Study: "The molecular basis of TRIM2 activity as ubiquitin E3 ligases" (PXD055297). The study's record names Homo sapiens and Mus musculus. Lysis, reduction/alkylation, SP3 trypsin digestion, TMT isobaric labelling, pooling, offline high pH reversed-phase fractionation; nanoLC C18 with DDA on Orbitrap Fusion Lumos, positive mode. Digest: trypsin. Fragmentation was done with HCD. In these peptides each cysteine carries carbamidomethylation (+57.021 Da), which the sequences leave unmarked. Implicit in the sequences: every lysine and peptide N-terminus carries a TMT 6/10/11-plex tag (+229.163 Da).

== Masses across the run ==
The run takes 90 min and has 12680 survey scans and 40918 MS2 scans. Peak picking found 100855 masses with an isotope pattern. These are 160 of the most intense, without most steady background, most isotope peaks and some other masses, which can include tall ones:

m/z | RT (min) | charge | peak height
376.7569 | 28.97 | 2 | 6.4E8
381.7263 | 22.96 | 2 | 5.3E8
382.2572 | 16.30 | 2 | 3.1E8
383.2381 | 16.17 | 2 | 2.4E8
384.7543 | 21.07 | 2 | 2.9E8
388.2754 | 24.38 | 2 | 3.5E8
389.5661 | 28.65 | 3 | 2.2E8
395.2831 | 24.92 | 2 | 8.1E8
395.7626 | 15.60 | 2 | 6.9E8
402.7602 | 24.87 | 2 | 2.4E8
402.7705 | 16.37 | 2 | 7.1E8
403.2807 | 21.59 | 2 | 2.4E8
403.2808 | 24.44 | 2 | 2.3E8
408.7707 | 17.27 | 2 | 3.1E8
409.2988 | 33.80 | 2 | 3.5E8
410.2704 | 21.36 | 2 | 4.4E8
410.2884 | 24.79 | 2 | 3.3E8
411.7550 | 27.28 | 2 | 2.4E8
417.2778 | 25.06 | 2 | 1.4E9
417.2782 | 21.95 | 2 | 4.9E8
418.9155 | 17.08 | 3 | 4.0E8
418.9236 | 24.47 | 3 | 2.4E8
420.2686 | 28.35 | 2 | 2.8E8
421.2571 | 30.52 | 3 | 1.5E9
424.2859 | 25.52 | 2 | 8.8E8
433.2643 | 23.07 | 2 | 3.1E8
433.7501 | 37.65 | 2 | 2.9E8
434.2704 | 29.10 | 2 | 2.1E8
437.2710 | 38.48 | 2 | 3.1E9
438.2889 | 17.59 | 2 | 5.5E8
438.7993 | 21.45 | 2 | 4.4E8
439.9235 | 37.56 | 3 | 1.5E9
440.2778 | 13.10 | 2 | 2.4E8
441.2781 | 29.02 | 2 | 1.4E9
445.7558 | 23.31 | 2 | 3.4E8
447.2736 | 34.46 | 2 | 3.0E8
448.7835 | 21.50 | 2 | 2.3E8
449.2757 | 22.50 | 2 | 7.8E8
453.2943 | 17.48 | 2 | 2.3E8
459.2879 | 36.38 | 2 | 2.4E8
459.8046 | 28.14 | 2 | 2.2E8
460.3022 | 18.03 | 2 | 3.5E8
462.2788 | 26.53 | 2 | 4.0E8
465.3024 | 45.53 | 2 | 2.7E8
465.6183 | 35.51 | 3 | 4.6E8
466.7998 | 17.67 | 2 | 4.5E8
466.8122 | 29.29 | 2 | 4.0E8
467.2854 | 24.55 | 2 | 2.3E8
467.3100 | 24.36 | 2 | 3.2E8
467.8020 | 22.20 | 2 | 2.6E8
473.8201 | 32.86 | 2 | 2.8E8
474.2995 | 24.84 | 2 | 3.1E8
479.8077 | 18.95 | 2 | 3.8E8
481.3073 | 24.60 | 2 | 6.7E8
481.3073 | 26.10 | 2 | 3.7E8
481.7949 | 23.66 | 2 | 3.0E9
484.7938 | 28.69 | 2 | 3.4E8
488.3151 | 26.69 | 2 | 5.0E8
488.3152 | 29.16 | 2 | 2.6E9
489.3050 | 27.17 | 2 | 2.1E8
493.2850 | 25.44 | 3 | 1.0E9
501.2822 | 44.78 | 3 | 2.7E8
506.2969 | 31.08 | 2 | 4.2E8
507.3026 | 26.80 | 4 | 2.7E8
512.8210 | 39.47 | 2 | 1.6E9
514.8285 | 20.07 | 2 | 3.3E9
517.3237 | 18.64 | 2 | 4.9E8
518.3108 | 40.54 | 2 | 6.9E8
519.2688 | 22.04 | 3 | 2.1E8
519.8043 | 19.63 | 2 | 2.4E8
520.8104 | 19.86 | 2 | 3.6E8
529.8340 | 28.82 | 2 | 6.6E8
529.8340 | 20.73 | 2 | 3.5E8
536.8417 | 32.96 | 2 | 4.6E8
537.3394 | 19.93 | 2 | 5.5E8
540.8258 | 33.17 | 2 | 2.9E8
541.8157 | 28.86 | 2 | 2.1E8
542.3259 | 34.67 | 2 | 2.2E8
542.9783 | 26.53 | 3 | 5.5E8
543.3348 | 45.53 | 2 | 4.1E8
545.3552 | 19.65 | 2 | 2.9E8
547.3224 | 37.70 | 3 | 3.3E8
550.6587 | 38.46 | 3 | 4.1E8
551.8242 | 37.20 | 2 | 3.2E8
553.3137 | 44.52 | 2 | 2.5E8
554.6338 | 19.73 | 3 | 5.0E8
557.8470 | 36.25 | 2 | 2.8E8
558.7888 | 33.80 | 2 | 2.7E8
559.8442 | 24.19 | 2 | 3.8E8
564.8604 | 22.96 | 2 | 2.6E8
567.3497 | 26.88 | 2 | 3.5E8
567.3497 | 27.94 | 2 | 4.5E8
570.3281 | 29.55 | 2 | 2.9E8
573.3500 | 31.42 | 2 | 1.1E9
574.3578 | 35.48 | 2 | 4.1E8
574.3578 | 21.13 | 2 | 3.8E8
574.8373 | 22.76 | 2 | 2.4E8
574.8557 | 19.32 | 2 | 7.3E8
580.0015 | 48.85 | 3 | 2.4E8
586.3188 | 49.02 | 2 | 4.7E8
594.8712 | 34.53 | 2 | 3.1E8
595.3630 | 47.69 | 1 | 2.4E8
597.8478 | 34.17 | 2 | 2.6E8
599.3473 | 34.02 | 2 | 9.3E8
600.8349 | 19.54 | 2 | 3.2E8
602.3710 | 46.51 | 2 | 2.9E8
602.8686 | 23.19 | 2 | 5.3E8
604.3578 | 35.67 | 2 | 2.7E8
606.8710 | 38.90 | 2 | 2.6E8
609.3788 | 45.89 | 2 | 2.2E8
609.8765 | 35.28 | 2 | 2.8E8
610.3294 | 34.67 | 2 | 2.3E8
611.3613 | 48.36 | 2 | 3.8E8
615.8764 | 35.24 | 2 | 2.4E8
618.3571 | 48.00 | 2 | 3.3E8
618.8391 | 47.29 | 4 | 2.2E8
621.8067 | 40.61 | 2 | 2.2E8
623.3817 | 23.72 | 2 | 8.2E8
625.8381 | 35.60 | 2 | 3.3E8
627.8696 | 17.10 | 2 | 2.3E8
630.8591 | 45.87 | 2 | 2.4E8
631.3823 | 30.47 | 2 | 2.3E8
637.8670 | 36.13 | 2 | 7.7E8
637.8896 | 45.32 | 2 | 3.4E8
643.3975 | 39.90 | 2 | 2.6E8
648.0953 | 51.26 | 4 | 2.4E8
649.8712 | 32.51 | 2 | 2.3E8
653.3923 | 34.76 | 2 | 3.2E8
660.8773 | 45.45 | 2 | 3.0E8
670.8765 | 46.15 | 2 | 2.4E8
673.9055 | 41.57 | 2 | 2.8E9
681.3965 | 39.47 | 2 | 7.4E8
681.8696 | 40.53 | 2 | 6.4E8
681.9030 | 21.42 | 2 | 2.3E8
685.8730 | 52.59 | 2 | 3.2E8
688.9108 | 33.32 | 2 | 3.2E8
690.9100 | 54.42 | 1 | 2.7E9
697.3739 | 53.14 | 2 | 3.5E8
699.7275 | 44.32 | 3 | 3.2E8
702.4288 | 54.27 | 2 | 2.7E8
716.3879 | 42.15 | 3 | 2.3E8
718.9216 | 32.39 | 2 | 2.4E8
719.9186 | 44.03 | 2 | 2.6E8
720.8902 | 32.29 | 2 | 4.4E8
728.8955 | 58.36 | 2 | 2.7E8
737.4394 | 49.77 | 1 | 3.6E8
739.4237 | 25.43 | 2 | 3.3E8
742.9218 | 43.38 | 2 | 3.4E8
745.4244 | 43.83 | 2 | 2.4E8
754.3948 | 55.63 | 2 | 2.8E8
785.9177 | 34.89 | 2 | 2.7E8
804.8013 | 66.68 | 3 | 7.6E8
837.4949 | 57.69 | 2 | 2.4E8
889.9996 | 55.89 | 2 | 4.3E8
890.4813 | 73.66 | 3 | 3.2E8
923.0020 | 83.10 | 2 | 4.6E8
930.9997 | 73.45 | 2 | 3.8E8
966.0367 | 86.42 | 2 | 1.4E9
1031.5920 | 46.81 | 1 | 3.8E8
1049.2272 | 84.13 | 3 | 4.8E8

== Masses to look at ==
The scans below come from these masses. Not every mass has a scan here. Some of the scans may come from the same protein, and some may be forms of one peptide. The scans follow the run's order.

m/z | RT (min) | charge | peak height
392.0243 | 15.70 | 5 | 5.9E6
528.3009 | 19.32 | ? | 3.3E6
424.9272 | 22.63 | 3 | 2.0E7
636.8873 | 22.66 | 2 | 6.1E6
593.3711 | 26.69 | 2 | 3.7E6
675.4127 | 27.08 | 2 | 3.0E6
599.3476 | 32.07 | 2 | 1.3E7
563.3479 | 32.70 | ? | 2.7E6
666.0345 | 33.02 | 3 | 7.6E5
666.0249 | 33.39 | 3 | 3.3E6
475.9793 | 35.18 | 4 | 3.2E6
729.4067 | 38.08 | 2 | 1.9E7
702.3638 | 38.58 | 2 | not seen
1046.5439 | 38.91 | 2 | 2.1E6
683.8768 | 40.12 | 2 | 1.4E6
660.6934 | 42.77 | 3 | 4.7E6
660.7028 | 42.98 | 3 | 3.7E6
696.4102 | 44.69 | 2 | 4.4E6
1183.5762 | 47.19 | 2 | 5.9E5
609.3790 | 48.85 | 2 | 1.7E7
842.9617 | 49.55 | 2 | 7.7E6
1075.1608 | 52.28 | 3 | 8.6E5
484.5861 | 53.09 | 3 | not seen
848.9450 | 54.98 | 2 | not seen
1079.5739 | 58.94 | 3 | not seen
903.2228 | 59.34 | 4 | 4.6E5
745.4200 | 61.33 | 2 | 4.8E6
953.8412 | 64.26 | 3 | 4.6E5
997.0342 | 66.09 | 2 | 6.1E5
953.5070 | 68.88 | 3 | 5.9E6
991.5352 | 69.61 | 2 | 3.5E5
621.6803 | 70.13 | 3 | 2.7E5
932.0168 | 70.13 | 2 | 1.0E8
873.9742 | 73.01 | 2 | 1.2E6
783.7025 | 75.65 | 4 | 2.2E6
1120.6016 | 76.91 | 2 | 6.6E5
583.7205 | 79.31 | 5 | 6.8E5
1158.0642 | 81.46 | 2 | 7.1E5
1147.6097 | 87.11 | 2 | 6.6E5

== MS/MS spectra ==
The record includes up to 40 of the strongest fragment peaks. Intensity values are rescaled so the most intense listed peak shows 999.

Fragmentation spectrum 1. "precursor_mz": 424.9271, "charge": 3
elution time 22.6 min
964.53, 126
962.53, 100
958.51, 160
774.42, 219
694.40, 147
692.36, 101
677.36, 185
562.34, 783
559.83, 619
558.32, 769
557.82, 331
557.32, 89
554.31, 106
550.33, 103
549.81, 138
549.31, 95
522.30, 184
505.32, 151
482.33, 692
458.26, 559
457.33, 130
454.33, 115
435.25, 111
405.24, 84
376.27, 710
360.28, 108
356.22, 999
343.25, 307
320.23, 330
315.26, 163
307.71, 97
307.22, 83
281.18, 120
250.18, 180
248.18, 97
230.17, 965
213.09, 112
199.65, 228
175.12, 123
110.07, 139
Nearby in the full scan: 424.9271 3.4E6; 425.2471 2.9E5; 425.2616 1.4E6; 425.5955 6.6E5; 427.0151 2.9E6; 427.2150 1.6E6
Best hit: IRPDGEK (confidence 99%)
Identified fragments:
m/z 376.27: y1 +K
m/z 505.32: y2 +E
m/z 562.34: y3 +G
m/z 677.36: y4 +D
m/z 774.42: y5 +P
m/z 343.25: b1 +I
m/z 250.18: b2 2+ +R
m/z 356.22: b4 2+ +PD
m/z 482.33: b2-NH3
m/z 315.26: a1
m/z 213.09: int. PD
m/z 230.17: cleaved tag

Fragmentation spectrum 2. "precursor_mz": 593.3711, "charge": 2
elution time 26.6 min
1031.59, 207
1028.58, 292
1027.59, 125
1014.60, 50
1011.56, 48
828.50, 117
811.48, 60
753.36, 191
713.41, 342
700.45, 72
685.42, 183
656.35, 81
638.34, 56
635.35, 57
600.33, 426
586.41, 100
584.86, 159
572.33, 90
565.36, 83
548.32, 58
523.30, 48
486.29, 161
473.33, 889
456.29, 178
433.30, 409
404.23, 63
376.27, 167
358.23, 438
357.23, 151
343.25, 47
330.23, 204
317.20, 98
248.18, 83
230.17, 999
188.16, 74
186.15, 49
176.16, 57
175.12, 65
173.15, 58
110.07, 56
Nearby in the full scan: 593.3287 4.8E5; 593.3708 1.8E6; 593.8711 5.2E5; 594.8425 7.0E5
Best hit: AGQGGLPK (confidence 70%)
Identified fragments:
m/z 376.27: y1 +K
m/z 473.33: y2 +P
m/z 586.41: y3 +L
m/z 700.45: y5 +GG
m/z 828.50: y6 +Q
m/z 358.23: b2 +AG
m/z 486.29: b3 +Q
m/z 600.33: b5 +GG
m/z 713.41: b6 +L
m/z 811.48: y6-NH3
m/z 330.23: a2
m/z 572.33: a5
m/z 685.42: a6
m/z 584.86: precursor-NH3 2+
m/z 230.17: cleaved tag

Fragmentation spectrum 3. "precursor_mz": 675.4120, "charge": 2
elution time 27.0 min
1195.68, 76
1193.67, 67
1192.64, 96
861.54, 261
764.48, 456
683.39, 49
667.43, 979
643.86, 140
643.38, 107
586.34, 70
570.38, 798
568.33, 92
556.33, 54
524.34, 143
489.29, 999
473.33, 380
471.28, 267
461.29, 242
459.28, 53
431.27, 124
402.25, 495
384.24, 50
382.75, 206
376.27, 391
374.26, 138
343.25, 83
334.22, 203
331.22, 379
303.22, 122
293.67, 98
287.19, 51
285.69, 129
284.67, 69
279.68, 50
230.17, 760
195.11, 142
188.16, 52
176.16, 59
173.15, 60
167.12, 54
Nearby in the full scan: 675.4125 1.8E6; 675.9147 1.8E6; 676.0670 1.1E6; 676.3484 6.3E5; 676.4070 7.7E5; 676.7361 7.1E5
Best hit: TASPPPPPK (confidence 99%)
Identified fragments:
m/z 376.27: y1 +K
m/z 473.33: y2 +P
m/z 570.38: y3 +P
m/z 667.43: y4 +P
m/z 334.22: y4 2+
m/z 764.48: y5 +P
m/z 382.75: y5 2+
m/z 861.54: y6 +P
m/z 431.27: y6 2+
m/z 331.22: b1 +T
m/z 402.25: b2 +A
m/z 489.29: b3 +S
m/z 586.34: b4 +P
m/z 683.39: b5 +P
m/z 384.24: b2-H2O
m/z 471.28: b3-H2O
m/z 568.33: b4-H2O
m/z 303.22: a1
m/z 374.26: a2
m/z 461.29: a3
m/z 167.12: int. PP-CO
m/z 195.11: int. PP
m/z 230.17: cleaved tag

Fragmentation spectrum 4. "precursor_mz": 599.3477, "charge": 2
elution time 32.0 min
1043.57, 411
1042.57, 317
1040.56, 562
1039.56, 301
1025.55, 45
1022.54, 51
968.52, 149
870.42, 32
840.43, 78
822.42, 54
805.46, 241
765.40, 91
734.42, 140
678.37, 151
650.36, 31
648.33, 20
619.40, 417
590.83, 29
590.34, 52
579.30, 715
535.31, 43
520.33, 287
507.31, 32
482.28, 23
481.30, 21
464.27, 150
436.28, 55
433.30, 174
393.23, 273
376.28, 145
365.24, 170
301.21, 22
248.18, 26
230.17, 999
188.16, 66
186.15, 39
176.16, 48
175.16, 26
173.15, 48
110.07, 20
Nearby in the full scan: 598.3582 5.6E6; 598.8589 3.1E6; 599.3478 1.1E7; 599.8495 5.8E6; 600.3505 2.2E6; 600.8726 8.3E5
Best hit: YADVSGK (confidence 99%)
Identified fragments:
m/z 376.28: y1 +K
m/z 433.30: y2 +G
m/z 520.33: y3 +S
m/z 619.40: y4 +V
m/z 734.42: y5 +D
m/z 805.46: y6 +A
m/z 393.23: b1 +Y
m/z 464.27: b2 +A
m/z 579.30: b3 +D
m/z 678.37: b4 +V
m/z 765.40: b5 +S
m/z 822.42: b6 +G
m/z 365.24: a1
m/z 436.28: a2
m/z 590.34: precursor-H2O 2+
m/z 590.83: precursor-NH3 2+
m/z 230.17: cleaved tag

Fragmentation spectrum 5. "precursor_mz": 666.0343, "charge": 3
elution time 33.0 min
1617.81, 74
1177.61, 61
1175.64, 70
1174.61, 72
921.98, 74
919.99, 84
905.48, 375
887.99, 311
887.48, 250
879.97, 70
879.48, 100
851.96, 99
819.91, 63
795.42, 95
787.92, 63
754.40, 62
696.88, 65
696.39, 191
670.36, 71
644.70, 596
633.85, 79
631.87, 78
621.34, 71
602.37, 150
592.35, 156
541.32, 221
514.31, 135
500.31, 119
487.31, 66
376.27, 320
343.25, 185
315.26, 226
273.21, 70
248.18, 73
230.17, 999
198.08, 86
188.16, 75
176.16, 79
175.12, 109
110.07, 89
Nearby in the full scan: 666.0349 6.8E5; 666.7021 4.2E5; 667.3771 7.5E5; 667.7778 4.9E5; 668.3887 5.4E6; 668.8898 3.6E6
Best hit: LM(ox)DEKPSESEK (confidence 99%)
Identified fragments:
m/z 376.27: y1 +K
m/z 592.35: y3 +SE
m/z 905.48: y6 +PSE
m/z 631.87: y7 2+ +K
m/z 696.39: y8 2+ +E
m/z 343.25: b1 +L
m/z 541.32: b3-CH4SO
m/z 670.36: b4-CH4SO
m/z 315.26: a1
m/z 644.70: precursor-CH4SO 3+
m/z 230.17: cleaved tag

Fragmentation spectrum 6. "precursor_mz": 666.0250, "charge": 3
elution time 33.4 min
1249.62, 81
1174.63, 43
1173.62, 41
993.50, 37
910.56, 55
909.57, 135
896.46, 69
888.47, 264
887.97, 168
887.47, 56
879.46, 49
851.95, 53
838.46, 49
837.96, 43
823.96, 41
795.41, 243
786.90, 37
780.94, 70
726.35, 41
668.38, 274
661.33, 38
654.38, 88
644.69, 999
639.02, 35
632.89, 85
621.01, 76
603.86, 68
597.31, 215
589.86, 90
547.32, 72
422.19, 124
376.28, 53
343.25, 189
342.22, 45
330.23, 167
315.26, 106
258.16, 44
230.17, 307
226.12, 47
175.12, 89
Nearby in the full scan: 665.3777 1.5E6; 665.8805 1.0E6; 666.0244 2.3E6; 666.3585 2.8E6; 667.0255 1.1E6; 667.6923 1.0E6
Best hit: LPSRPGAQGIEPQNM(ox)R (confidence 99%)
Identified fragments:
m/z 175.12: y1 +R
m/z 343.25: b1 +L
m/z 342.22: b4 2+ +PSR
m/z 547.32: b9 2+
m/z 603.86: b10 2+ +I
m/z 668.38: b11 2+ +E
m/z 780.94: b13 2+ +PQ
m/z 837.96: b14 2+ +N
m/z 258.16: y2-CH4SO
m/z 597.31: y5-CH4SO
m/z 726.35: y6-CH4SO
m/z 896.46: y8-CH4SO
m/z 1249.62: y12-CH4SO
m/z 315.26: a1
m/z 644.69: precursor-CH4SO 3+
m/z 226.12: int. PGA
m/z 230.17: cleaved tag
m/z 838.46: b14 2+ 13C

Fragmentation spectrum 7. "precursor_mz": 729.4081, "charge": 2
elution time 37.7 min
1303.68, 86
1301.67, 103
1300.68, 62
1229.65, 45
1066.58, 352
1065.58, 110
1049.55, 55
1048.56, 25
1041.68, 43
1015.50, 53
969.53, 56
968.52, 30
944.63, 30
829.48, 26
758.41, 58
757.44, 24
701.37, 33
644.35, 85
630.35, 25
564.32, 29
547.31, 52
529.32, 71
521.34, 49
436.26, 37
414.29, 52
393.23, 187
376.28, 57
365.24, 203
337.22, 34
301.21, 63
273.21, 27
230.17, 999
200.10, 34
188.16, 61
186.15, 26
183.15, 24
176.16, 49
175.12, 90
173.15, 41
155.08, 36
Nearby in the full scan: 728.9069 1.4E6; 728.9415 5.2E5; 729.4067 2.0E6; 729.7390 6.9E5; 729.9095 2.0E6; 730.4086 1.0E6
Best hit: YPGPLAQQAQR (confidence 99%)
Identified fragments:
m/z 175.12: y1 +R
m/z 701.37: y6
m/z 968.52: y9 +GPL
m/z 1065.58: y10 +P
m/z 393.23: b1 +Y
m/z 547.31: b3 +PG
m/z 757.44: b5 +PL
m/z 1048.56: y10-NH3
m/z 1066.58: b8-H2O
m/z 365.24: a1
m/z 436.26: int. PGPLA
m/z 564.32: int. PGPLAQ
m/z 230.17: cleaved tag

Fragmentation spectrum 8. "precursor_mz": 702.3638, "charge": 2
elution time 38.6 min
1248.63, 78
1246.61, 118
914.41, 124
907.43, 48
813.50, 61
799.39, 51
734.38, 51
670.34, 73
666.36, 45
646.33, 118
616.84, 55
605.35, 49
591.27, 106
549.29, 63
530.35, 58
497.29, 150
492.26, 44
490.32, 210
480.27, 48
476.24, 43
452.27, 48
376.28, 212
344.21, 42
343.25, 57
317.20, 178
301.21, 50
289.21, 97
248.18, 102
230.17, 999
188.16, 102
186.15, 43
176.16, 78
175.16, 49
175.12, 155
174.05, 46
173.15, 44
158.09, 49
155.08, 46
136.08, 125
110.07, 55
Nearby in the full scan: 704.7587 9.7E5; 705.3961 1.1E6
Best hit: SYW(kyn)EDNK (confidence 90%)
Identified fragments:
m/z 376.28: y1 +K
m/z 490.32: y2 +N
m/z 605.35: y3 +D
m/z 734.38: y4 +E
m/z 317.20: b1 +S
m/z 480.27: b2 +Y
m/z 670.34: b3 +W(kyn)
m/z 799.39: b4 +E
m/z 914.41: b5 +D
m/z 907.43: y5-NH3
m/z 289.21: a1
m/z 452.27: a2
m/z 136.08: immonium Y
m/z 230.17: cleaved tag

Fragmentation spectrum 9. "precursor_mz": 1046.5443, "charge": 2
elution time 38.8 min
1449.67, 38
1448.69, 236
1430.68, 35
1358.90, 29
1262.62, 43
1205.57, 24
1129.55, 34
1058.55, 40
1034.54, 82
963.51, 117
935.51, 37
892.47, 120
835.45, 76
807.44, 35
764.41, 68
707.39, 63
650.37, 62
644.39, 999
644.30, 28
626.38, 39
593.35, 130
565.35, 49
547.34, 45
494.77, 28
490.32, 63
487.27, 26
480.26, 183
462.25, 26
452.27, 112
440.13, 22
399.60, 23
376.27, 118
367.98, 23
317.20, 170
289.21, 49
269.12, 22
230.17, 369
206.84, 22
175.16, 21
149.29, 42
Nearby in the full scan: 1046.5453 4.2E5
Best hit: SYLGGGAGAAGGGGADPGNK (confidence 99%)
Identified fragments:
m/z 376.27: y1 +K
m/z 490.32: y2 +N
m/z 547.34: y3 +G
m/z 644.39: y4 +P
m/z 317.20: b1 +S
m/z 480.26: b2 +Y
m/z 593.35: b3 +L
m/z 650.37: b4 +G
m/z 707.39: b5 +G
m/z 764.41: b6 +G
m/z 835.45: b7 +A
m/z 892.47: b8 +G
m/z 963.51: b9 +A
m/z 1034.54: b10 +A
m/z 1262.62: b14
m/z 1448.69: b16 +AD
m/z 626.38: y4-H2O
m/z 462.25: b2-H2O
m/z 1430.68: b16-H2O
m/z 289.21: a1
m/z 452.27: a2
m/z 565.35: a3
m/z 935.51: a9
m/z 269.12: int. PGN
m/z 230.17: cleaved tag

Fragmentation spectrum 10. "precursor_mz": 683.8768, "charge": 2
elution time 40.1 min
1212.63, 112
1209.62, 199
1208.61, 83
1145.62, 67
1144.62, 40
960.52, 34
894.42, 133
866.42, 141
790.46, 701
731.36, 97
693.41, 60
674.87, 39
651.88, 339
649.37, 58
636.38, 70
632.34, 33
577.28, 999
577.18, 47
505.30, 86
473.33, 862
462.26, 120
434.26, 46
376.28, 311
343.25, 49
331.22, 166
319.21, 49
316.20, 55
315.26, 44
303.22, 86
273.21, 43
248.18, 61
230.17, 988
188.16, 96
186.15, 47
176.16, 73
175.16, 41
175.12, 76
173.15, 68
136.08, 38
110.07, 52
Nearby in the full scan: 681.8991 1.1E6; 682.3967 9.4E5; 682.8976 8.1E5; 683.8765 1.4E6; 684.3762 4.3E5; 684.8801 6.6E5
Best hit: TMDPGYPK (confidence 99%)
Identified fragments:
m/z 376.28: y1 +K
m/z 473.33: y2 +P
m/z 693.41: y4 +GY
m/z 790.46: y5 +P
m/z 331.22: b1 +T
m/z 462.26: b2 +M
m/z 577.28: b3 +D
m/z 731.36: b5 +PG
m/z 894.42: b6 +Y
m/z 303.22: a1
m/z 434.26: a2
m/z 866.42: a6
m/z 674.87: precursor-H2O 2+
m/z 136.08: immonium Y
m/z 230.17: cleaved tag

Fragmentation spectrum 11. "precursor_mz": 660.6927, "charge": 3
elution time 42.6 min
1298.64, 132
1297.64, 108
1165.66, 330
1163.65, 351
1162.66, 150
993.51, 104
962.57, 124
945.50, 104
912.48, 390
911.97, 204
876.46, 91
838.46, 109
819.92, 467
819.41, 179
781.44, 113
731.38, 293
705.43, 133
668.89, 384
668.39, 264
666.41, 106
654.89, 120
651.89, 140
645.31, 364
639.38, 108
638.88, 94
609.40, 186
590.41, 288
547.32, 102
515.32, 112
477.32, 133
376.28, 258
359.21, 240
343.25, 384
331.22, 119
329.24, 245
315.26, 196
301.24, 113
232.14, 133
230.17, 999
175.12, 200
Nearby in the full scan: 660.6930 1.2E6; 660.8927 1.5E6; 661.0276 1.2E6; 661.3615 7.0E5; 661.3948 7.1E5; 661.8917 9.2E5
Against scan 6, the neutral mass is about 16.00 Da lighter. Recurring here: scan 6's b1, b9 2+, b11 2+ and y1.
Best hit: LPSRPGAQGIEPQNMR (confidence 90%)
Identified fragments:
m/z 175.12: y1 +R
m/z 645.31: y5
m/z 1297.64: y12
m/z 819.41: y15 2+ +PSR
m/z 343.25: b1 +L
m/z 547.32: b9 2+
m/z 668.39: b11 2+ +IE
m/z 666.41: b4-NH3
m/z 315.26: a1
m/z 230.17: cleaved tag
m/z 668.89: b11 2+ 13C
m/z 1298.64: y12 13C
Probable co-eluting peptide: ETGVDLTK (2+), giving y1 376.28, y2 477.32, y3 590.41, y4 705.43, b5 731.38, y7 962.57

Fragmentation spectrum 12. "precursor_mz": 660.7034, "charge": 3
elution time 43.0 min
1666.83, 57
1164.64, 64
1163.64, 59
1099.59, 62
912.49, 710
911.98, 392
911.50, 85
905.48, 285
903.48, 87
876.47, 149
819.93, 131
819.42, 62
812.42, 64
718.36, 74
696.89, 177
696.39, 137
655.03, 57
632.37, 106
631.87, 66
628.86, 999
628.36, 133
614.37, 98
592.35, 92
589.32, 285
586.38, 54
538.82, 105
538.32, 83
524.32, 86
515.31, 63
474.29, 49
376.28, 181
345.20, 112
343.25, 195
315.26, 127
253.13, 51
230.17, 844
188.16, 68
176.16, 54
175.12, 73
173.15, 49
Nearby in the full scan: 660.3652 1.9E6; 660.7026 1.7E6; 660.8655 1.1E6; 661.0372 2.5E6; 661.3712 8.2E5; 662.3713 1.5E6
Compared with scan 5, this peptide measures about 15.99 Da lighter. Recurring here: that scan's b1, y1, y3, y6, y7 2+ and y8 2+.
Best hit: LMDEKPSESEK (confidence 99%)
Identified fragments:
m/z 376.28: y1 +K
m/z 592.35: y3 +SE
m/z 905.48: y6 +PSE
m/z 631.87: y7 2+ +K
m/z 696.39: y8 2+ +E
m/z 819.42: y10 2+ +MD
m/z 343.25: b1 +L
m/z 474.29: b2 +M
m/z 589.32: b3 +D
m/z 718.36: b4 +E
m/z 538.32: b5 2+ +K
m/z 315.26: a1
m/z 655.03: precursor-NH3 3+
m/z 230.17: cleaved tag
m/z 538.82: b5 2+ 13C
m/z 696.89: y8 2+ 13C

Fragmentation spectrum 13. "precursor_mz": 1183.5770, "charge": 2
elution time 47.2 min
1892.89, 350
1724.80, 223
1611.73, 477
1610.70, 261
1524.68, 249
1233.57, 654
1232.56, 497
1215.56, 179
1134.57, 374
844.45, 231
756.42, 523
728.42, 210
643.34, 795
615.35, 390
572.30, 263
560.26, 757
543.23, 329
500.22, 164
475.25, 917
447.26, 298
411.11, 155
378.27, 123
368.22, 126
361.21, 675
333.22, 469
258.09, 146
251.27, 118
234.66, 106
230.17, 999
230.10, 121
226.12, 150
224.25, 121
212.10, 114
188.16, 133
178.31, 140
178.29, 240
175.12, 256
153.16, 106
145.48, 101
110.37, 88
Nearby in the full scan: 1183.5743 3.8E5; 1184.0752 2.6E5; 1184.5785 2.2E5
Best hit: MNPAISYQPQSSSSVPCQR (confidence 90%)
Identified fragments:
m/z 175.12: y1 +R
m/z 560.26: y4 +PCQ
m/z 1232.56: y11
m/z 1610.70: y14 +SYQ
m/z 361.21: b1 +M
m/z 475.25: b2 +N
m/z 572.30: b3 +P
m/z 643.34: b4 +A
m/z 756.42: b5 +I
m/z 1134.57: b8 +SYQ
m/z 543.23: y4-NH3
m/z 1215.56: y11-NH3
m/z 333.22: a1
m/z 447.26: a2
m/z 615.35: a4
m/z 212.10: int. NP
m/z 226.12: int. QP
m/z 230.10: int. PC-CO
m/z 258.09: int. PC
m/z 230.17: cleaved tag
m/z 1233.57: y11 13C

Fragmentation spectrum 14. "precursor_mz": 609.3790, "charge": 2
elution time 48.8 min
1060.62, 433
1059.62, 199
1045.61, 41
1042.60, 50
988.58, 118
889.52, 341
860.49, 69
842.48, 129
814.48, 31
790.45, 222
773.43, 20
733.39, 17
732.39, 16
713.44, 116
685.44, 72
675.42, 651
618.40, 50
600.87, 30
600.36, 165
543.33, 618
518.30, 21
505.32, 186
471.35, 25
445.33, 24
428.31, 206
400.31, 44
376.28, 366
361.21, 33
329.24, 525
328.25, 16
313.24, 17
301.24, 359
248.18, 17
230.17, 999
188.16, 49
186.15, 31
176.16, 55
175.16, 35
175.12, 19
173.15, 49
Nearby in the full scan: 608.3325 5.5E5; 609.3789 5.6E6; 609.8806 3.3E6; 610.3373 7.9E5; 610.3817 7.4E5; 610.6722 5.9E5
Best hit: VVDGLEK (confidence 99%)
Identified fragments:
m/z 376.28: y1 +K
m/z 505.32: y2 +E
m/z 618.40: y3 +L
m/z 675.42: y4 +G
m/z 790.45: y5 +D
m/z 889.52: y6 +V
m/z 329.24: b1 +V
m/z 428.31: b2 +V
m/z 543.33: b3 +D
m/z 713.44: b5 +GL
m/z 842.48: b6 +E
m/z 773.43: y5-NH3
m/z 301.24: a1
m/z 400.31: a2
m/z 685.44: a5
m/z 814.48: a6
m/z 230.17: cleaved tag

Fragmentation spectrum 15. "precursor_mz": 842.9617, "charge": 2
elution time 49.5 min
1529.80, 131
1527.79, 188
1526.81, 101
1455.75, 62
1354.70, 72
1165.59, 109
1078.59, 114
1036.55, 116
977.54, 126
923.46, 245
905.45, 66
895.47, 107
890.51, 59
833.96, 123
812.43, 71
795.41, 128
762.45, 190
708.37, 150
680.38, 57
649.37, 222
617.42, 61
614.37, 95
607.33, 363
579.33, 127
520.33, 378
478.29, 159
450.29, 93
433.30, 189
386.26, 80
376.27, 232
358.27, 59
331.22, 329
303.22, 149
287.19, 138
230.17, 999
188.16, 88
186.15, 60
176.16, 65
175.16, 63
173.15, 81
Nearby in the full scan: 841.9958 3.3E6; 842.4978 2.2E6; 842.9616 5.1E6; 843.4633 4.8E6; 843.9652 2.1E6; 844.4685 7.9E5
Best hit: TFETSQLESGK (confidence 99%)
Identified fragments:
m/z 376.27: y1 +K
m/z 433.30: y2 +G
m/z 520.33: y3 +S
m/z 649.37: y4 +E
m/z 762.45: y5 +L
m/z 890.51: y6 +Q
m/z 977.54: y7 +S
m/z 1078.59: y8 +T
m/z 1354.70: y10 +FE
m/z 331.22: b1 +T
m/z 478.29: b2 +F
m/z 607.33: b3 +E
m/z 708.37: b4 +T
m/z 795.41: b5 +S
m/z 923.46: b6 +Q
m/z 1036.55: b7 +L
m/z 1165.59: b8 +E
m/z 358.27: y1-H2O
m/z 905.45: b6-H2O
m/z 303.22: a1
m/z 450.29: a2
m/z 579.33: a3
m/z 680.38: a4
m/z 895.47: a6
m/z 833.96: precursor-H2O 2+
m/z 230.17: cleaved tag

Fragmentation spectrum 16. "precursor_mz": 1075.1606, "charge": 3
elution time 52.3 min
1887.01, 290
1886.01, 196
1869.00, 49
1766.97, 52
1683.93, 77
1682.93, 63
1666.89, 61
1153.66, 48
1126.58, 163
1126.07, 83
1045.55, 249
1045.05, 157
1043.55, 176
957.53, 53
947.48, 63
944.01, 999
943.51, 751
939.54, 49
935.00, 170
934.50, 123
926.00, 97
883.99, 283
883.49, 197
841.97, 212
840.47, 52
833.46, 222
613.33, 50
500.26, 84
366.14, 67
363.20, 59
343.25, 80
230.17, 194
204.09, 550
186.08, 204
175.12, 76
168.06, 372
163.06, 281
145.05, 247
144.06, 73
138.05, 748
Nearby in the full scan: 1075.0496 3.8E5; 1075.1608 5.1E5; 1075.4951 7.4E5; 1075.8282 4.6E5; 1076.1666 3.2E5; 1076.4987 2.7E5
Best hit: GN(HexNAc2Hex7)ETIVNLIHSTR (confidence 90%)
Identified fragments:
m/z 175.12: y1 +R
m/z 363.20: y3 +ST
m/z 500.26: y4 +H
m/z 613.33: y5 +I
m/z 840.47: y7 +NL
m/z 939.54: y8 +V
m/z 1153.66: y10 +TI
m/z 957.53: b7
m/z 138.05: ox HexNAc fragment
m/z 144.06: ox HexNAc fragment
m/z 168.06: ox HexNAc-2H2O
m/z 186.08: ox HexNAc-H2O
m/z 204.09: ox HexNAc
m/z 366.14: ox HexHexNAc
m/z 841.97: Y0 2+
m/z 943.51: Y1 2+
m/z 1045.05: Y2 2+
m/z 1126.07: Y3 2+
m/z 1682.93: Y0
m/z 1886.01: Y1
m/z 230.17: cleaved tag
m/z 944.01: Y1 2+ 13C
m/z 1045.55: Y2 2+ 13C
m/z 1126.58: Y3 2+ 13C
m/z 1683.93: Y0 13C
m/z 1887.01: Y1 13C

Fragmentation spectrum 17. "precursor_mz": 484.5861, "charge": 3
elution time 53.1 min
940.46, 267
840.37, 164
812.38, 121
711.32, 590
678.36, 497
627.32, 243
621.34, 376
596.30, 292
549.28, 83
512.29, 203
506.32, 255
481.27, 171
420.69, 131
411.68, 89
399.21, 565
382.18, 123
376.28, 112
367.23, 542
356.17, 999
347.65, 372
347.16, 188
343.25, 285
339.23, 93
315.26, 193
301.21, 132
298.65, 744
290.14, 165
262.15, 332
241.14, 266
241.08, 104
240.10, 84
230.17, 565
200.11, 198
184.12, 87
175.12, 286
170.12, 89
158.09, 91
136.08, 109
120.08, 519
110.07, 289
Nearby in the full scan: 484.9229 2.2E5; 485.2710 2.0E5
Best hit: IYDGFDIHSR (confidence 99%)
Identified fragments:
m/z 175.12: y1 +R
m/z 262.15: y2 +S
m/z 399.21: y3 +H
m/z 200.11: y3 2+
m/z 512.29: y4 +I
m/z 627.32: y5 +D
m/z 343.25: b1 +I
m/z 506.32: b2 +Y
m/z 621.34: b3 +D
m/z 678.36: b4 +G
m/z 940.46: b6 +FD
m/z 158.09: y1-NH3
m/z 382.18: y3-NH3
m/z 315.26: a1
m/z 110.07: immonium H
m/z 120.08: immonium F
m/z 136.08: immonium Y
m/z 230.17: cleaved tag

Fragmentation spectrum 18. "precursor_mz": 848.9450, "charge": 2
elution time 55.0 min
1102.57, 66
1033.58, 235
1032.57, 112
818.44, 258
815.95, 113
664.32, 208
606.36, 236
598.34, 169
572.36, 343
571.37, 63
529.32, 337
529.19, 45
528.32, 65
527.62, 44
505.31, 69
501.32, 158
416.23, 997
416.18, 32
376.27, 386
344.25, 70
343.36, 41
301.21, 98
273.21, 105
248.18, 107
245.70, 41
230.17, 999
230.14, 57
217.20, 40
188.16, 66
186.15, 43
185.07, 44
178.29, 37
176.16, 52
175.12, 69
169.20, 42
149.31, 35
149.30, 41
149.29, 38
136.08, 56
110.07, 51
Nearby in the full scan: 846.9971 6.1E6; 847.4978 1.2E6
Best hit: no peptide assigned

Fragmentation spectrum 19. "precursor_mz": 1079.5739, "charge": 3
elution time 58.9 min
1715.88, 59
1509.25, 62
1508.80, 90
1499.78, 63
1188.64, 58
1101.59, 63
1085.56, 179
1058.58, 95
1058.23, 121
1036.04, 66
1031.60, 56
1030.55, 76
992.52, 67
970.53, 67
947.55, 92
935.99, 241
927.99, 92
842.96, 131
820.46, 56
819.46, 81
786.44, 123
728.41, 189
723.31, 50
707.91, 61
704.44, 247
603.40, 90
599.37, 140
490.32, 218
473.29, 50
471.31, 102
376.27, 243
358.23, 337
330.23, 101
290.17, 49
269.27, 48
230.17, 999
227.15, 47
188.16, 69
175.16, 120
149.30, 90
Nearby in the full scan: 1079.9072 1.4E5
Best hit: QLQELEDKQNADISAM(ox)QDTINK selected as M+1 (confidence 98%)
Identified fragments:
m/z 376.27: y1 +K
m/z 490.32: y2 +N
m/z 603.40: y3 +I
m/z 704.44: y4 +T
m/z 819.46: y5 +D
m/z 358.23: b1 +Q
m/z 471.31: b2 +L
m/z 599.37: b3 +Q
m/z 728.41: b4 +E
m/z 970.53: b6 +LE
m/z 1085.56: b7 +D
m/z 842.96: b10 2+ +KQN
m/z 935.99: b12 2+ +AD
m/z 1036.04: b14 2+ +IS
m/z 473.29: y2-NH3
m/z 1188.64: y9-CH4SO
m/z 330.23: a1
m/z 230.17: cleaved tag

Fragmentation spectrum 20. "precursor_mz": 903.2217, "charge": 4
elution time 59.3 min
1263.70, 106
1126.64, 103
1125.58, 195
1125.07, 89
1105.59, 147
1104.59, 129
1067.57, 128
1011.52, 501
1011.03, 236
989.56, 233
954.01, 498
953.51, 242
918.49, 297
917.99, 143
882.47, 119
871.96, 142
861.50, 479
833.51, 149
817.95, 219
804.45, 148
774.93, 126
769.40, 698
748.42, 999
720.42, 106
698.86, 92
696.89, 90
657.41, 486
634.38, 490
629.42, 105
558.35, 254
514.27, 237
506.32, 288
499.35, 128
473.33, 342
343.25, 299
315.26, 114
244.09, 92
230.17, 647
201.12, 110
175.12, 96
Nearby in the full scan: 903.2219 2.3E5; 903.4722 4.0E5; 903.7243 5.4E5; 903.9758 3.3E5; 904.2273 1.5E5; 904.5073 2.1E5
Best hit: IYQNIQDGSLDLDAAESGVQHKPSAPQGGR (confidence 99%)
Identified fragments:
m/z 175.12: y1 +R
m/z 514.27: y5
m/z 769.40: y8 +PSA
m/z 1263.70: y10 +HK
m/z 817.95: y14 2+
m/z 882.47: y15 2+ +E
m/z 917.99: y16 2+ +A
m/z 953.51: y17 2+ +A
m/z 1011.03: y18 2+ +D
m/z 1067.57: y19 2+ +L
m/z 1125.07: y20 2+ +D
m/z 343.25: b1 +I
m/z 506.32: b2 +Y
m/z 634.38: b3 +Q
m/z 748.42: b4 +N
m/z 861.50: b5 +I
m/z 989.56: b6 +Q
m/z 1104.59: b7 +D
m/z 315.26: a1
m/z 720.42: a4
m/z 833.51: a5
m/z 201.12: int. SL
m/z 244.09: int. QD
m/z 230.17: cleaved tag
m/z 918.49: y16 2+ 13C
m/z 954.01: y17 2+ 13C
m/z 1011.52: y18 2+ 13C
m/z 1125.58: y20 2+ 13C

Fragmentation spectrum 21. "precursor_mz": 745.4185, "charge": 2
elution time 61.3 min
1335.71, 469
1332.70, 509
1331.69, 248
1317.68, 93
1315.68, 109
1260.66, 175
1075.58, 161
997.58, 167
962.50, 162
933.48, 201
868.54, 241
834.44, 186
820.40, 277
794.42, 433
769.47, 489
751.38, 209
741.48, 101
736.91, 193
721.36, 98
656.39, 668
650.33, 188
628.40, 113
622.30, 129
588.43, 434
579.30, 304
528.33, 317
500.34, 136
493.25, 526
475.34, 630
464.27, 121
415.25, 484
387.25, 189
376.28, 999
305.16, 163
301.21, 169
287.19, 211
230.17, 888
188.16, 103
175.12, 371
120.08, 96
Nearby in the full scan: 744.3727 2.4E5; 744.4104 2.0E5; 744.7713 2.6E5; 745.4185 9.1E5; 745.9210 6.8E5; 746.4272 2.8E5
Best hit: GQLQLVEGNFR (confidence 99%)
Identified fragments:
m/z 175.12: y1 +R
m/z 493.25: y4 +GNF
m/z 622.30: y5 +E
m/z 721.36: y6 +V
m/z 834.44: y7 +L
m/z 962.50: y8 +Q
m/z 1075.58: y9 +L
m/z 287.19: b1 +G
m/z 415.25: b2 +Q
m/z 528.33: b3 +L
m/z 656.39: b4 +Q
m/z 769.47: b5 +L
m/z 868.54: b6 +V
m/z 997.58: b7 +E
m/z 305.16: y2-NH3
m/z 387.25: a2
m/z 500.34: a3
m/z 628.40: a4
m/z 741.48: a5
m/z 736.91: precursor-NH3 2+
m/z 120.08: immonium F
m/z 230.17: cleaved tag

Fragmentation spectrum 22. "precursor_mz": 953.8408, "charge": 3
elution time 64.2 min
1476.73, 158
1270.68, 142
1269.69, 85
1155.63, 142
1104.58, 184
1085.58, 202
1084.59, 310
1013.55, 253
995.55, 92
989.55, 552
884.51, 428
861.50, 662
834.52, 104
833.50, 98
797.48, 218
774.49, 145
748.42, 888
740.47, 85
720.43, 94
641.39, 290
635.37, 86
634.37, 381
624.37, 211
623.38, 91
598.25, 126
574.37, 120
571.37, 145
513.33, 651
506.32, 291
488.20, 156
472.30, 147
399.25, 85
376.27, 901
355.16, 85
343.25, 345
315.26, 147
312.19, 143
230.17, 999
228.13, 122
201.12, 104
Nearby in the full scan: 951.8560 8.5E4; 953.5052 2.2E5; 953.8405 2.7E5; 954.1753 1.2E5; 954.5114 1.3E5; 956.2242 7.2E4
Best hit: IYQNIQDGSLDLNAAESGVQHK selected as M+1 (confidence 90%)
Identified fragments:
m/z 376.27: y1 +K
m/z 513.33: y2 +H
m/z 641.39: y3 +Q
m/z 797.48: y5 +GV
m/z 399.25: y5 2+
m/z 884.51: y6 +S
m/z 1013.55: y7 +E
m/z 1084.59: y8 +A
m/z 1155.63: y9 +A
m/z 343.25: b1 +I
m/z 506.32: b2 +Y
m/z 634.37: b3 +Q
m/z 748.42: b4 +N
m/z 861.50: b5 +I
m/z 989.55: b6 +Q
m/z 1104.58: b7 +D
m/z 623.38: y3-H2O
m/z 624.37: y3-NH3
m/z 995.55: y7-H2O
m/z 315.26: a1
m/z 833.50: a5
m/z 201.12: int. SL
m/z 228.13: int. NI
m/z 230.17: cleaved tag

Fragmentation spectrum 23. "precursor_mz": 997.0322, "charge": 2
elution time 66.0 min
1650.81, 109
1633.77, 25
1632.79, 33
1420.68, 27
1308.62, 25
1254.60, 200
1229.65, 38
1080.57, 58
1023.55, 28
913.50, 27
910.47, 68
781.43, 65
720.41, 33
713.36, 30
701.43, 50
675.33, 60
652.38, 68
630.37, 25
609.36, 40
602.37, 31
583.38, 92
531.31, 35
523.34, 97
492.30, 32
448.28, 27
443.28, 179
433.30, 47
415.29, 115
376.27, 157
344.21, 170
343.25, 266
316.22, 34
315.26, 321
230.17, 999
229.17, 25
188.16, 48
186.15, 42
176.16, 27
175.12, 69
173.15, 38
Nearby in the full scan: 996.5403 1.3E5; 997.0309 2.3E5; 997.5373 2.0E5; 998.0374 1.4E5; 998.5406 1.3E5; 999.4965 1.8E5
Best hit: IPGTSNNGLEEEFK (confidence 99%)
Identified fragments:
m/z 376.27: y1 +K
m/z 523.34: y2 +F
m/z 652.38: y3 +E
m/z 781.43: y4 +E
m/z 910.47: y5 +E
m/z 1023.55: y6 +L
m/z 1080.57: y7 +G
m/z 1650.81: y13
m/z 343.25: b1 +I
m/z 1632.79: y13-H2O
m/z 315.26: a1
m/z 230.17: cleaved tag

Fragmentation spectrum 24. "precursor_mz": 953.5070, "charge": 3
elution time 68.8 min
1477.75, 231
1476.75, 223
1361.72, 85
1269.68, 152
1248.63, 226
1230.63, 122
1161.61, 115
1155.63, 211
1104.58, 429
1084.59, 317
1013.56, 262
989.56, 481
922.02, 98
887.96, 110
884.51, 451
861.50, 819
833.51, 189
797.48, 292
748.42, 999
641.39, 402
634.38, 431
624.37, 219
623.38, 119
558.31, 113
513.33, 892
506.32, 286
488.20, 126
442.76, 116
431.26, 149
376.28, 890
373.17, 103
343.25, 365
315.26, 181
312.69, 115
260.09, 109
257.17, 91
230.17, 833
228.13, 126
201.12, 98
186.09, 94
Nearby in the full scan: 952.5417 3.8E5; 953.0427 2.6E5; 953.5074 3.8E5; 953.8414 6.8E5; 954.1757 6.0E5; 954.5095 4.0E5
Best hit: IYQNIQDGSLDLNAAESGVQHK (confidence 99%)
Identified fragments:
m/z 376.28: y1 +K
m/z 513.33: y2 +H
m/z 257.17: y2 2+
m/z 641.39: y3 +Q
m/z 797.48: y5 +GV
m/z 884.51: y6 +S
m/z 442.76: y6 2+
m/z 1013.56: y7 +E
m/z 1084.59: y8 +A
m/z 1155.63: y9 +A
m/z 1269.68: y10 +N
m/z 343.25: b1 +I
m/z 506.32: b2 +Y
m/z 634.38: b3 +Q
m/z 748.42: b4 +N
m/z 861.50: b5 +I
m/z 989.56: b6 +Q
m/z 1104.58: b7 +D
m/z 1161.61: b8 +G
m/z 1248.63: b9 +S
m/z 1361.72: b10 +L
m/z 1476.75: b11 +D
m/z 623.38: y3-H2O
m/z 624.37: y3-NH3
m/z 312.69: y3-NH3 2+
m/z 1230.63: b9-H2O
m/z 315.26: a1
m/z 833.51: a5
m/z 186.09: int. NA
m/z 201.12: int. SL
m/z 228.13: int. NI
m/z 260.09: int. DGS
m/z 373.17: int. DGSL
m/z 230.17: cleaved tag
m/z 1477.75: b11 13C

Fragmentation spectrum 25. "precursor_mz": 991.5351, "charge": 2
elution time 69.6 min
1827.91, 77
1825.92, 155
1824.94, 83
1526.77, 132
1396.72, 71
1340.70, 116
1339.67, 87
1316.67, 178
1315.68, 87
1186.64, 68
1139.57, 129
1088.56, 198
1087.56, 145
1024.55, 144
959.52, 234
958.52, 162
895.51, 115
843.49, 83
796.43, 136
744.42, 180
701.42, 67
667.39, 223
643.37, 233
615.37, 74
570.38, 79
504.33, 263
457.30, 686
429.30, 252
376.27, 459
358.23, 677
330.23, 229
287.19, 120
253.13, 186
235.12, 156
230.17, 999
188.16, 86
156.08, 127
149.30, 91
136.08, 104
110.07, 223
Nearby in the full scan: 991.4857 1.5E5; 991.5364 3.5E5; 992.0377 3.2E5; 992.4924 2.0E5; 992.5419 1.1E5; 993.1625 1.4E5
Best hit: GAVWTVDEVEYQK (confidence 99%)
Identified fragments:
m/z 376.27: y1 +K
m/z 504.33: y2 +Q
m/z 667.39: y3 +Y
m/z 796.43: y4 +E
m/z 895.51: y5 +V
m/z 1024.55: y6 +E
m/z 1139.57: y7 +D
m/z 287.19: b1 +G
m/z 358.23: b2 +A
m/z 457.30: b3 +V
m/z 643.37: b4 +W
m/z 744.42: b5 +T
m/z 843.49: b6 +V
m/z 958.52: b7 +D
m/z 1087.56: b8 +E
m/z 1186.64: b9 +V
m/z 1315.68: b10 +E
m/z 330.23: a2
m/z 429.30: a3
m/z 136.08: immonium Y
m/z 230.17: cleaved tag

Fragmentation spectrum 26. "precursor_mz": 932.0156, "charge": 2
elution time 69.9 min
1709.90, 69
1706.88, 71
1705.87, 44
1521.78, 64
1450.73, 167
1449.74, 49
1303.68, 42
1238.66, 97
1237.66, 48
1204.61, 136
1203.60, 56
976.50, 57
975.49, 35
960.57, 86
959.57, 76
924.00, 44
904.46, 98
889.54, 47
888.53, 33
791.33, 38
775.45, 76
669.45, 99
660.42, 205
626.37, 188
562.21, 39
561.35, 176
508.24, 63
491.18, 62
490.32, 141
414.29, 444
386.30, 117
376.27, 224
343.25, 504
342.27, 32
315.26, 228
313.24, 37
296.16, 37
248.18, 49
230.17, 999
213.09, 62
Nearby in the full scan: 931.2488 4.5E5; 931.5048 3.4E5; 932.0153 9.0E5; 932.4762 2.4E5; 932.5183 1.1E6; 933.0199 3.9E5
Best hit: LAPDYDALDVANK (confidence 99%)
Identified fragments:
m/z 376.27: y1 +K
m/z 490.32: y2 +N
m/z 561.35: y3 +A
m/z 660.42: y4 +V
m/z 775.45: y5 +D
m/z 888.53: y6 +L
m/z 959.57: y7 +A
m/z 1237.66: y9 +YD
m/z 1449.74: y11 +PD
m/z 343.25: b1 +L
m/z 414.29: b2 +A
m/z 626.37: b4 +PD
m/z 904.46: b6 +YD
m/z 975.49: b7 +A
m/z 1203.60: b9 +LD
m/z 315.26: a1
m/z 386.30: a2
m/z 213.09: int. PD
m/z 491.18: int. PDYD
m/z 562.21: int. PDYDA
m/z 230.17: cleaved tag
m/z 960.57: y7 13C

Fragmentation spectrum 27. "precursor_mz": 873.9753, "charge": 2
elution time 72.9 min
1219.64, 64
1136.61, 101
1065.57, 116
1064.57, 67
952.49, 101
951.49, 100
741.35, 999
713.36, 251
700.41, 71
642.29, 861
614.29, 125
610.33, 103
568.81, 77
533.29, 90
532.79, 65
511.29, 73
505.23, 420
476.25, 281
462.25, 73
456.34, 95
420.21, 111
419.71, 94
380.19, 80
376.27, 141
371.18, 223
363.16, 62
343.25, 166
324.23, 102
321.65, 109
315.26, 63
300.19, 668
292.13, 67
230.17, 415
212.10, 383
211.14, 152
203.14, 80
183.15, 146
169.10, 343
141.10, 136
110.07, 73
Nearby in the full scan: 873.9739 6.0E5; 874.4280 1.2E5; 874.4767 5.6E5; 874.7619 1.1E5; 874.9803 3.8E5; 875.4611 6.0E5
Best hit: CDHVPLLATPNPAL (confidence 99%)
Identified fragments:
m/z 203.14: y2 +AL
m/z 300.19: y3 +P
m/z 511.29: y5 +PN
m/z 505.23: b2 +CD
m/z 642.29: b3 +H
m/z 741.35: b4 +V
m/z 951.49: b6 +PL
m/z 1064.57: b7 +L
m/z 532.79: b7 2+
m/z 614.29: a3
m/z 713.36: a4
m/z 141.10: int. PA-CO
m/z 169.10: int. PA
m/z 183.15: int. PL-CO
m/z 211.14: int. PL
m/z 212.10: int. PN
m/z 324.23: int. PLL
m/z 380.19: int. PNPA
m/z 110.07: immonium H
m/z 230.17: cleaved tag
m/z 952.49: b6 13C

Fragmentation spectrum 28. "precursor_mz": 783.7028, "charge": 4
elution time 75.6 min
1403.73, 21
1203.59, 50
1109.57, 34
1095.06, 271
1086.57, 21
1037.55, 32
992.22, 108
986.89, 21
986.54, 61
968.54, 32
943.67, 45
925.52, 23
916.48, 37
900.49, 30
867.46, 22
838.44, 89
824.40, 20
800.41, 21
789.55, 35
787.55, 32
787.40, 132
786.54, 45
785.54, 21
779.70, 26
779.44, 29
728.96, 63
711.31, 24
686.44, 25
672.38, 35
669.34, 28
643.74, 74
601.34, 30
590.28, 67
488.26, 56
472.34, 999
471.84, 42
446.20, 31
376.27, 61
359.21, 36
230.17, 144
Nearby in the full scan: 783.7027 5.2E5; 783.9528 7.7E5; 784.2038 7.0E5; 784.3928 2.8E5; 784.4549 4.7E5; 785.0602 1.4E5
Best hit: EELADISTDKDGVLEDPLKK (confidence 99%)
Identified fragments:
m/z 376.27: y1 +K
m/z 943.67: y4 +PLK
m/z 472.34: y4 2+
m/z 728.96: y9 2+
m/z 643.74: y11 3+ +KD
m/z 359.21: b1 +E
m/z 488.26: b2 +E
m/z 601.34: b3 +L
m/z 672.38: b4 +A
m/z 787.40: b5 +D
m/z 900.49: b6 +I
m/z 1203.59: b9 +STD
m/z 838.44: b11 2+ +KD
m/z 916.48: b13 2+ +GV
m/z 1037.55: b15 2+ +LE
m/z 1095.06: b16 2+ +D
m/z 779.44: precursor-NH3 4+
m/z 230.17: cleaved tag
m/z 779.70: precursor-NH3 4+ 13C

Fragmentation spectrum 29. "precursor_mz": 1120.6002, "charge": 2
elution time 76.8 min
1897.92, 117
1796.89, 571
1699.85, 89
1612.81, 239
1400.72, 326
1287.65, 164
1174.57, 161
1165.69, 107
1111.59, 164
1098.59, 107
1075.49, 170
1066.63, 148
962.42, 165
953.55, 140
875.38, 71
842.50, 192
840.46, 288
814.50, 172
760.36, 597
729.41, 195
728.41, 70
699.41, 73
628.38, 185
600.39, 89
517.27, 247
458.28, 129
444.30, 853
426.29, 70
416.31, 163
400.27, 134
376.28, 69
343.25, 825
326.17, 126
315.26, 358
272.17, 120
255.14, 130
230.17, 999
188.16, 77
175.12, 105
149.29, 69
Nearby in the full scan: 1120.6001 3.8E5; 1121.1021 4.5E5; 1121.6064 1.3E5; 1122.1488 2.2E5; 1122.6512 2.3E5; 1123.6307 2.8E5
Best hit: LTPSPDIIVLSDNEASSPR (confidence 99%)
Identified fragments:
m/z 175.12: y1 +R
m/z 272.17: y2 +P
m/z 517.27: y5 +ASS
m/z 760.36: y7 +NE
m/z 875.38: y8 +D
m/z 962.42: y9 +S
m/z 1075.49: y10 +L
m/z 1174.57: y11 +V
m/z 1287.65: y12 +I
m/z 1400.72: y13 +I
m/z 1612.81: y15 +PD
m/z 1699.85: y16 +S
m/z 1796.89: y17 +P
m/z 1897.92: y18 +T
m/z 343.25: b1 +L
m/z 444.30: b2 +T
m/z 628.38: b4 +PS
m/z 840.46: b6 +PD
m/z 953.55: b7 +I
m/z 1066.63: b8 +I
m/z 1165.69: b9 +V
m/z 255.14: y2-NH3
m/z 426.29: b2-H2O
m/z 315.26: a1
m/z 416.31: a2
m/z 600.39: a4
m/z 1111.59: precursor-H2O 2+
m/z 326.17: int. PDI
m/z 230.17: cleaved tag

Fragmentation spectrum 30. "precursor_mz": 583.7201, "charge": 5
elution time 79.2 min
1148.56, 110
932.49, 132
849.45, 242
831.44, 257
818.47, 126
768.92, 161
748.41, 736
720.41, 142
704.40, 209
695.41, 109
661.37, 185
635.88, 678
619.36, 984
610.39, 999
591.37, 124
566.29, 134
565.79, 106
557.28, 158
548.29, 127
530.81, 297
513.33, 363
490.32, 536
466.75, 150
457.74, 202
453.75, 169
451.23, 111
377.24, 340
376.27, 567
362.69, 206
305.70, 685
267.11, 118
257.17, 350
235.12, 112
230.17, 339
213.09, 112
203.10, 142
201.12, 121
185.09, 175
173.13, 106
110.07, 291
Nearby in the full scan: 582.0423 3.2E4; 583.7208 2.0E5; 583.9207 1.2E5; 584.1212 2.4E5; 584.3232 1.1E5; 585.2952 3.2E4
Best hit: FLEETTESLVEHPIHAELPHK (confidence 99%)
Identified fragments:
m/z 376.27: y1 +K
m/z 513.33: y2 +H
m/z 257.17: y2 2+
m/z 610.39: y3 +P
m/z 305.70: y3 2+
m/z 530.81: y7 2+
m/z 635.88: y9 2+ +PI
m/z 704.40: y10 2+ +H
m/z 768.92: y11 2+ +E
m/z 818.47: y12 2+ +V
m/z 377.24: b1 +F
m/z 490.32: b2 +L
m/z 619.36: b3 +E
m/z 748.41: b4 +E
m/z 849.45: b5 +T
m/z 695.41: y10-H2O 2+
m/z 831.44: b5-H2O
m/z 932.49: b6-H2O
m/z 1148.56: b8-H2O
m/z 591.37: a3
m/z 720.41: a4
m/z 173.13: int. SL-CO
m/z 185.09: int. TT-H2O
m/z 201.12: int. SL
m/z 203.10: int. TT
m/z 235.12: int. HP
m/z 267.11: int. EH
m/z 451.23: int. IHAE
m/z 548.29: int. PIHAE
m/z 661.37: int. PIHAEL
m/z 110.07: immonium H
m/z 230.17: cleaved tag

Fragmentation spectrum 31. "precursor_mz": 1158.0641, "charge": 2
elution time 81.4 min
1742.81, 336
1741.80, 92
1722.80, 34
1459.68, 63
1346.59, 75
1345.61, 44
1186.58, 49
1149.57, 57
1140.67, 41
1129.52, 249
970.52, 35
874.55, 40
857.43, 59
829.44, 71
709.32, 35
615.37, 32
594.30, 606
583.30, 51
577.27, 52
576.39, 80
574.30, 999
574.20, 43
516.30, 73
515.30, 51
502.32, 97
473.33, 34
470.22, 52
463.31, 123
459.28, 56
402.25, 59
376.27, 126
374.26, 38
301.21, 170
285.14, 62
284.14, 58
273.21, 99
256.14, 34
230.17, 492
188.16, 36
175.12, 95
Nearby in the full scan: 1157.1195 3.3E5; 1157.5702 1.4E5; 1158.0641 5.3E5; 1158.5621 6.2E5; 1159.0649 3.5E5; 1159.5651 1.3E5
Best hit: ATGDPWLTDGSYLDGSGFAR (confidence 99%)
Identified fragments:
m/z 175.12: y1 +R
m/z 594.30: y6
m/z 1129.52: y11
m/z 1345.61: y13 +TD
m/z 1741.80: y16 +PWL
m/z 301.21: b1 +A
m/z 402.25: b2 +T
m/z 459.28: b3 +G
m/z 574.30: b4 +D
m/z 857.43: b6 +PW
m/z 970.52: b7 +L
m/z 1186.58: b9 +TD
m/z 577.27: y6-NH3
m/z 273.21: a1
m/z 374.26: a2
m/z 829.44: a6
m/z 256.14: int. PW-CO
m/z 284.14: int. PW
m/z 230.17: cleaved tag

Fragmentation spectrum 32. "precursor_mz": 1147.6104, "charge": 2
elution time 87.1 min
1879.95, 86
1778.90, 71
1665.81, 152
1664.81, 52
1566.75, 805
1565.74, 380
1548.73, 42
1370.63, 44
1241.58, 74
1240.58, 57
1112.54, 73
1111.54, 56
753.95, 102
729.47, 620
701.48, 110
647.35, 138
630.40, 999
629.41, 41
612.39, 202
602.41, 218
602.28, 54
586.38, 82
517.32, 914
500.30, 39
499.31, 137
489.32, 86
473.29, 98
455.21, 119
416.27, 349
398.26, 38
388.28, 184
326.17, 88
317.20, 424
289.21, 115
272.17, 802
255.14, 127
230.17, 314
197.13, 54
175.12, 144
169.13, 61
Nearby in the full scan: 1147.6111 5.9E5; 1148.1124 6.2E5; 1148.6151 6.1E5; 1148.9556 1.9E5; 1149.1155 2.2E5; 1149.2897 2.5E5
Best hit: SVTLVPVEEFSTEFVEPR (confidence 99%)
Identified fragments:
m/z 175.12: y1 +R
m/z 272.17: y2 +P
m/z 647.35: y5 +FVE
m/z 1111.54: y9
m/z 1240.58: y10 +E
m/z 1565.74: y13 +PVE
m/z 1664.81: y14 +V
m/z 317.20: b1 +S
m/z 416.27: b2 +V
m/z 517.32: b3 +T
m/z 630.40: b4 +L
m/z 729.47: b5 +V
m/z 255.14: y2-NH3
m/z 1548.73: y13-NH3
m/z 398.26: b2-H2O
m/z 499.31: b3-H2O
m/z 612.39: b4-H2O
m/z 289.21: a1
m/z 388.28: a2
m/z 489.32: a3
m/z 602.41: a4
m/z 701.48: a5
m/z 169.13: int. VP-CO
m/z 197.13: int. VP
m/z 326.17: int. PVE
m/z 455.21: int. PVEE
m/z 602.28: int. PVEEF
m/z 230.17: cleaved tag
m/z 1112.54: y9 13C
m/z 1241.58: y10 13C

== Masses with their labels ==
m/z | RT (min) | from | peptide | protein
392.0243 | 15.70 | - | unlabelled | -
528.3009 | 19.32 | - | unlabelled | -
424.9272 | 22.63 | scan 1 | IRPDGEK | Rpl23a
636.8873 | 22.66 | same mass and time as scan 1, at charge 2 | IRPDGEK | Rpl23a
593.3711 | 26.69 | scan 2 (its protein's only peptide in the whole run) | AGQGGLPK (uncertain) | ZNF837, if the peptide is right (rests on one peptide)
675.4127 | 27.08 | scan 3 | TASPPPPPK | Srrm1
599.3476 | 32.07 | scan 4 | YADVSGK | Ssr4
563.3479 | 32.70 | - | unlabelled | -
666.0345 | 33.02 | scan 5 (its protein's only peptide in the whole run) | LM(ox)DEKPSESEK | Smyd3 (rests on one peptide)
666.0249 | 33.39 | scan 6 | LPSRPGAQGIEPQNM(ox)R | Gatad2b
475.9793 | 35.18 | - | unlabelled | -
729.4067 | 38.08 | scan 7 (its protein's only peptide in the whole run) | YPGPLAQQAQR | Elavl2 (rests on one peptide)
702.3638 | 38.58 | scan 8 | SYW(kyn)EDNK | Cpe
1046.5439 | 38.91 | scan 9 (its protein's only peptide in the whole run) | SYLGGGAGAAGGGGADPGNK | Yy1 (rests on one peptide)
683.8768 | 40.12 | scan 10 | TMDPGYPK | Mmp16
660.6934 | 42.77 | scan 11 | LPSRPGAQGIEPQNMR | Gatad2b
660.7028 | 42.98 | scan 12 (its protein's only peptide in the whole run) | LMDEKPSESEK | Smyd3 (rests on one peptide)
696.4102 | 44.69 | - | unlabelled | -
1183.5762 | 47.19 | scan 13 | MNPAISYQPQSSSSVPCQR | Gatad2b
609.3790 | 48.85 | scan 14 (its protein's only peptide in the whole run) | VVDGLEK | Comt (rests on one peptide)
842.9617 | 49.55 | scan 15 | TFETSQLESGK | Zc3h13
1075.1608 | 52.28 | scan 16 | GN(HexNAc2Hex7)ETIVNLIHSTR | Cpe
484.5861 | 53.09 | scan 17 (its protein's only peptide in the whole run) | IYDGFDIHSR | Cubn (rests on one peptide)
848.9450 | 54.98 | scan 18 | unlabelled | -
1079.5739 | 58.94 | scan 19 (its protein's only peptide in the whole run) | QLQELEDKQNADISAM(ox)QDTINK selected as M+1 | Nefl (rests on one peptide)
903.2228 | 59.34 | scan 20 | IYQNIQDGSLDLDAAESGVQHKPSAPQGGR | Rab14 (or a close relative)
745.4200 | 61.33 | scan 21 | GQLQLVEGNFR | Lama5
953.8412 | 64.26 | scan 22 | IYQNIQDGSLDLNAAESGVQHK selected as M+1 | Rab14
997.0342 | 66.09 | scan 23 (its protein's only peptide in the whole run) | IPGTSNNGLEEEFK | Ptpra (rests on one peptide)
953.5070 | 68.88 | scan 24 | IYQNIQDGSLDLNAAESGVQHK | Rab14
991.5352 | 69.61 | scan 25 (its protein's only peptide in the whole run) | GAVWTVDEVEYQK | Foxp2 (rests on one peptide)
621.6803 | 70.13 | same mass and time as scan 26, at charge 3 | LAPDYDALDVANK | Rpl23a
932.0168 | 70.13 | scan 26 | LAPDYDALDVANK | Rpl23a
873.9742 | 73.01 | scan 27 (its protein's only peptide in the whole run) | CDHVPLLATPNPAL | Slc22a17 (rests on one peptide)
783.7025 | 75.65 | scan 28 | EELADISTDKDGVLEDPLKK | Zc3h13
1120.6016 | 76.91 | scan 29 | LTPSPDIIVLSDNEASSPR | Gatad2b
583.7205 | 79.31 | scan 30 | FLEETTESLVEHPIHAELPHK | Scaf11
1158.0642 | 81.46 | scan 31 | ATGDPWLTDGSYLDGSGFAR | Lama5
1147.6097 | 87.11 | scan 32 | SVTLVPVEEFSTEFVEPR | Lama5

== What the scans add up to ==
- Scans 1 and 26: 2 peptides of Large ribosomal subunit protein uL23 (Rpl23a, P62751). These scans cover residues 128-134 and 140-152 of its 156 residues.
- Scans 6, 11, 13 and 29: 3 peptides of Transcriptional repressor p66-beta (Gatad2b, Q8VHR5). These scans cover residues 120-138, 226-241 and 293-311 of its 594 residues.
- Scans 8 and 16: 2 peptides of Carboxypeptidase E (Cpe, Q00493). These scans cover residues 138-150 and 356-362 of its 476 residues.
- Scans 15 and 28: 2 peptides of Zinc finger CCCH domain-containing protein 13 (Zc3h13, E9Q784). These scans cover residues 1116-1135 and 1439-1449 of its 1729 residues.
- Scans 20, 22 and 24: 2 peptides of Ras-related protein Rab-14 (Rab14, Q91V41). These scans cover residues 172-201 of its 215 residues. 1 of the peptides could also come from a close relative.
- Scans 21, 31 and 32: 3 peptides of Laminin subunit alpha-5 (Lama5, Q61001). These scans cover residues 1191-1208, 1761-1771 and 2938-2957 of its 3718 residues.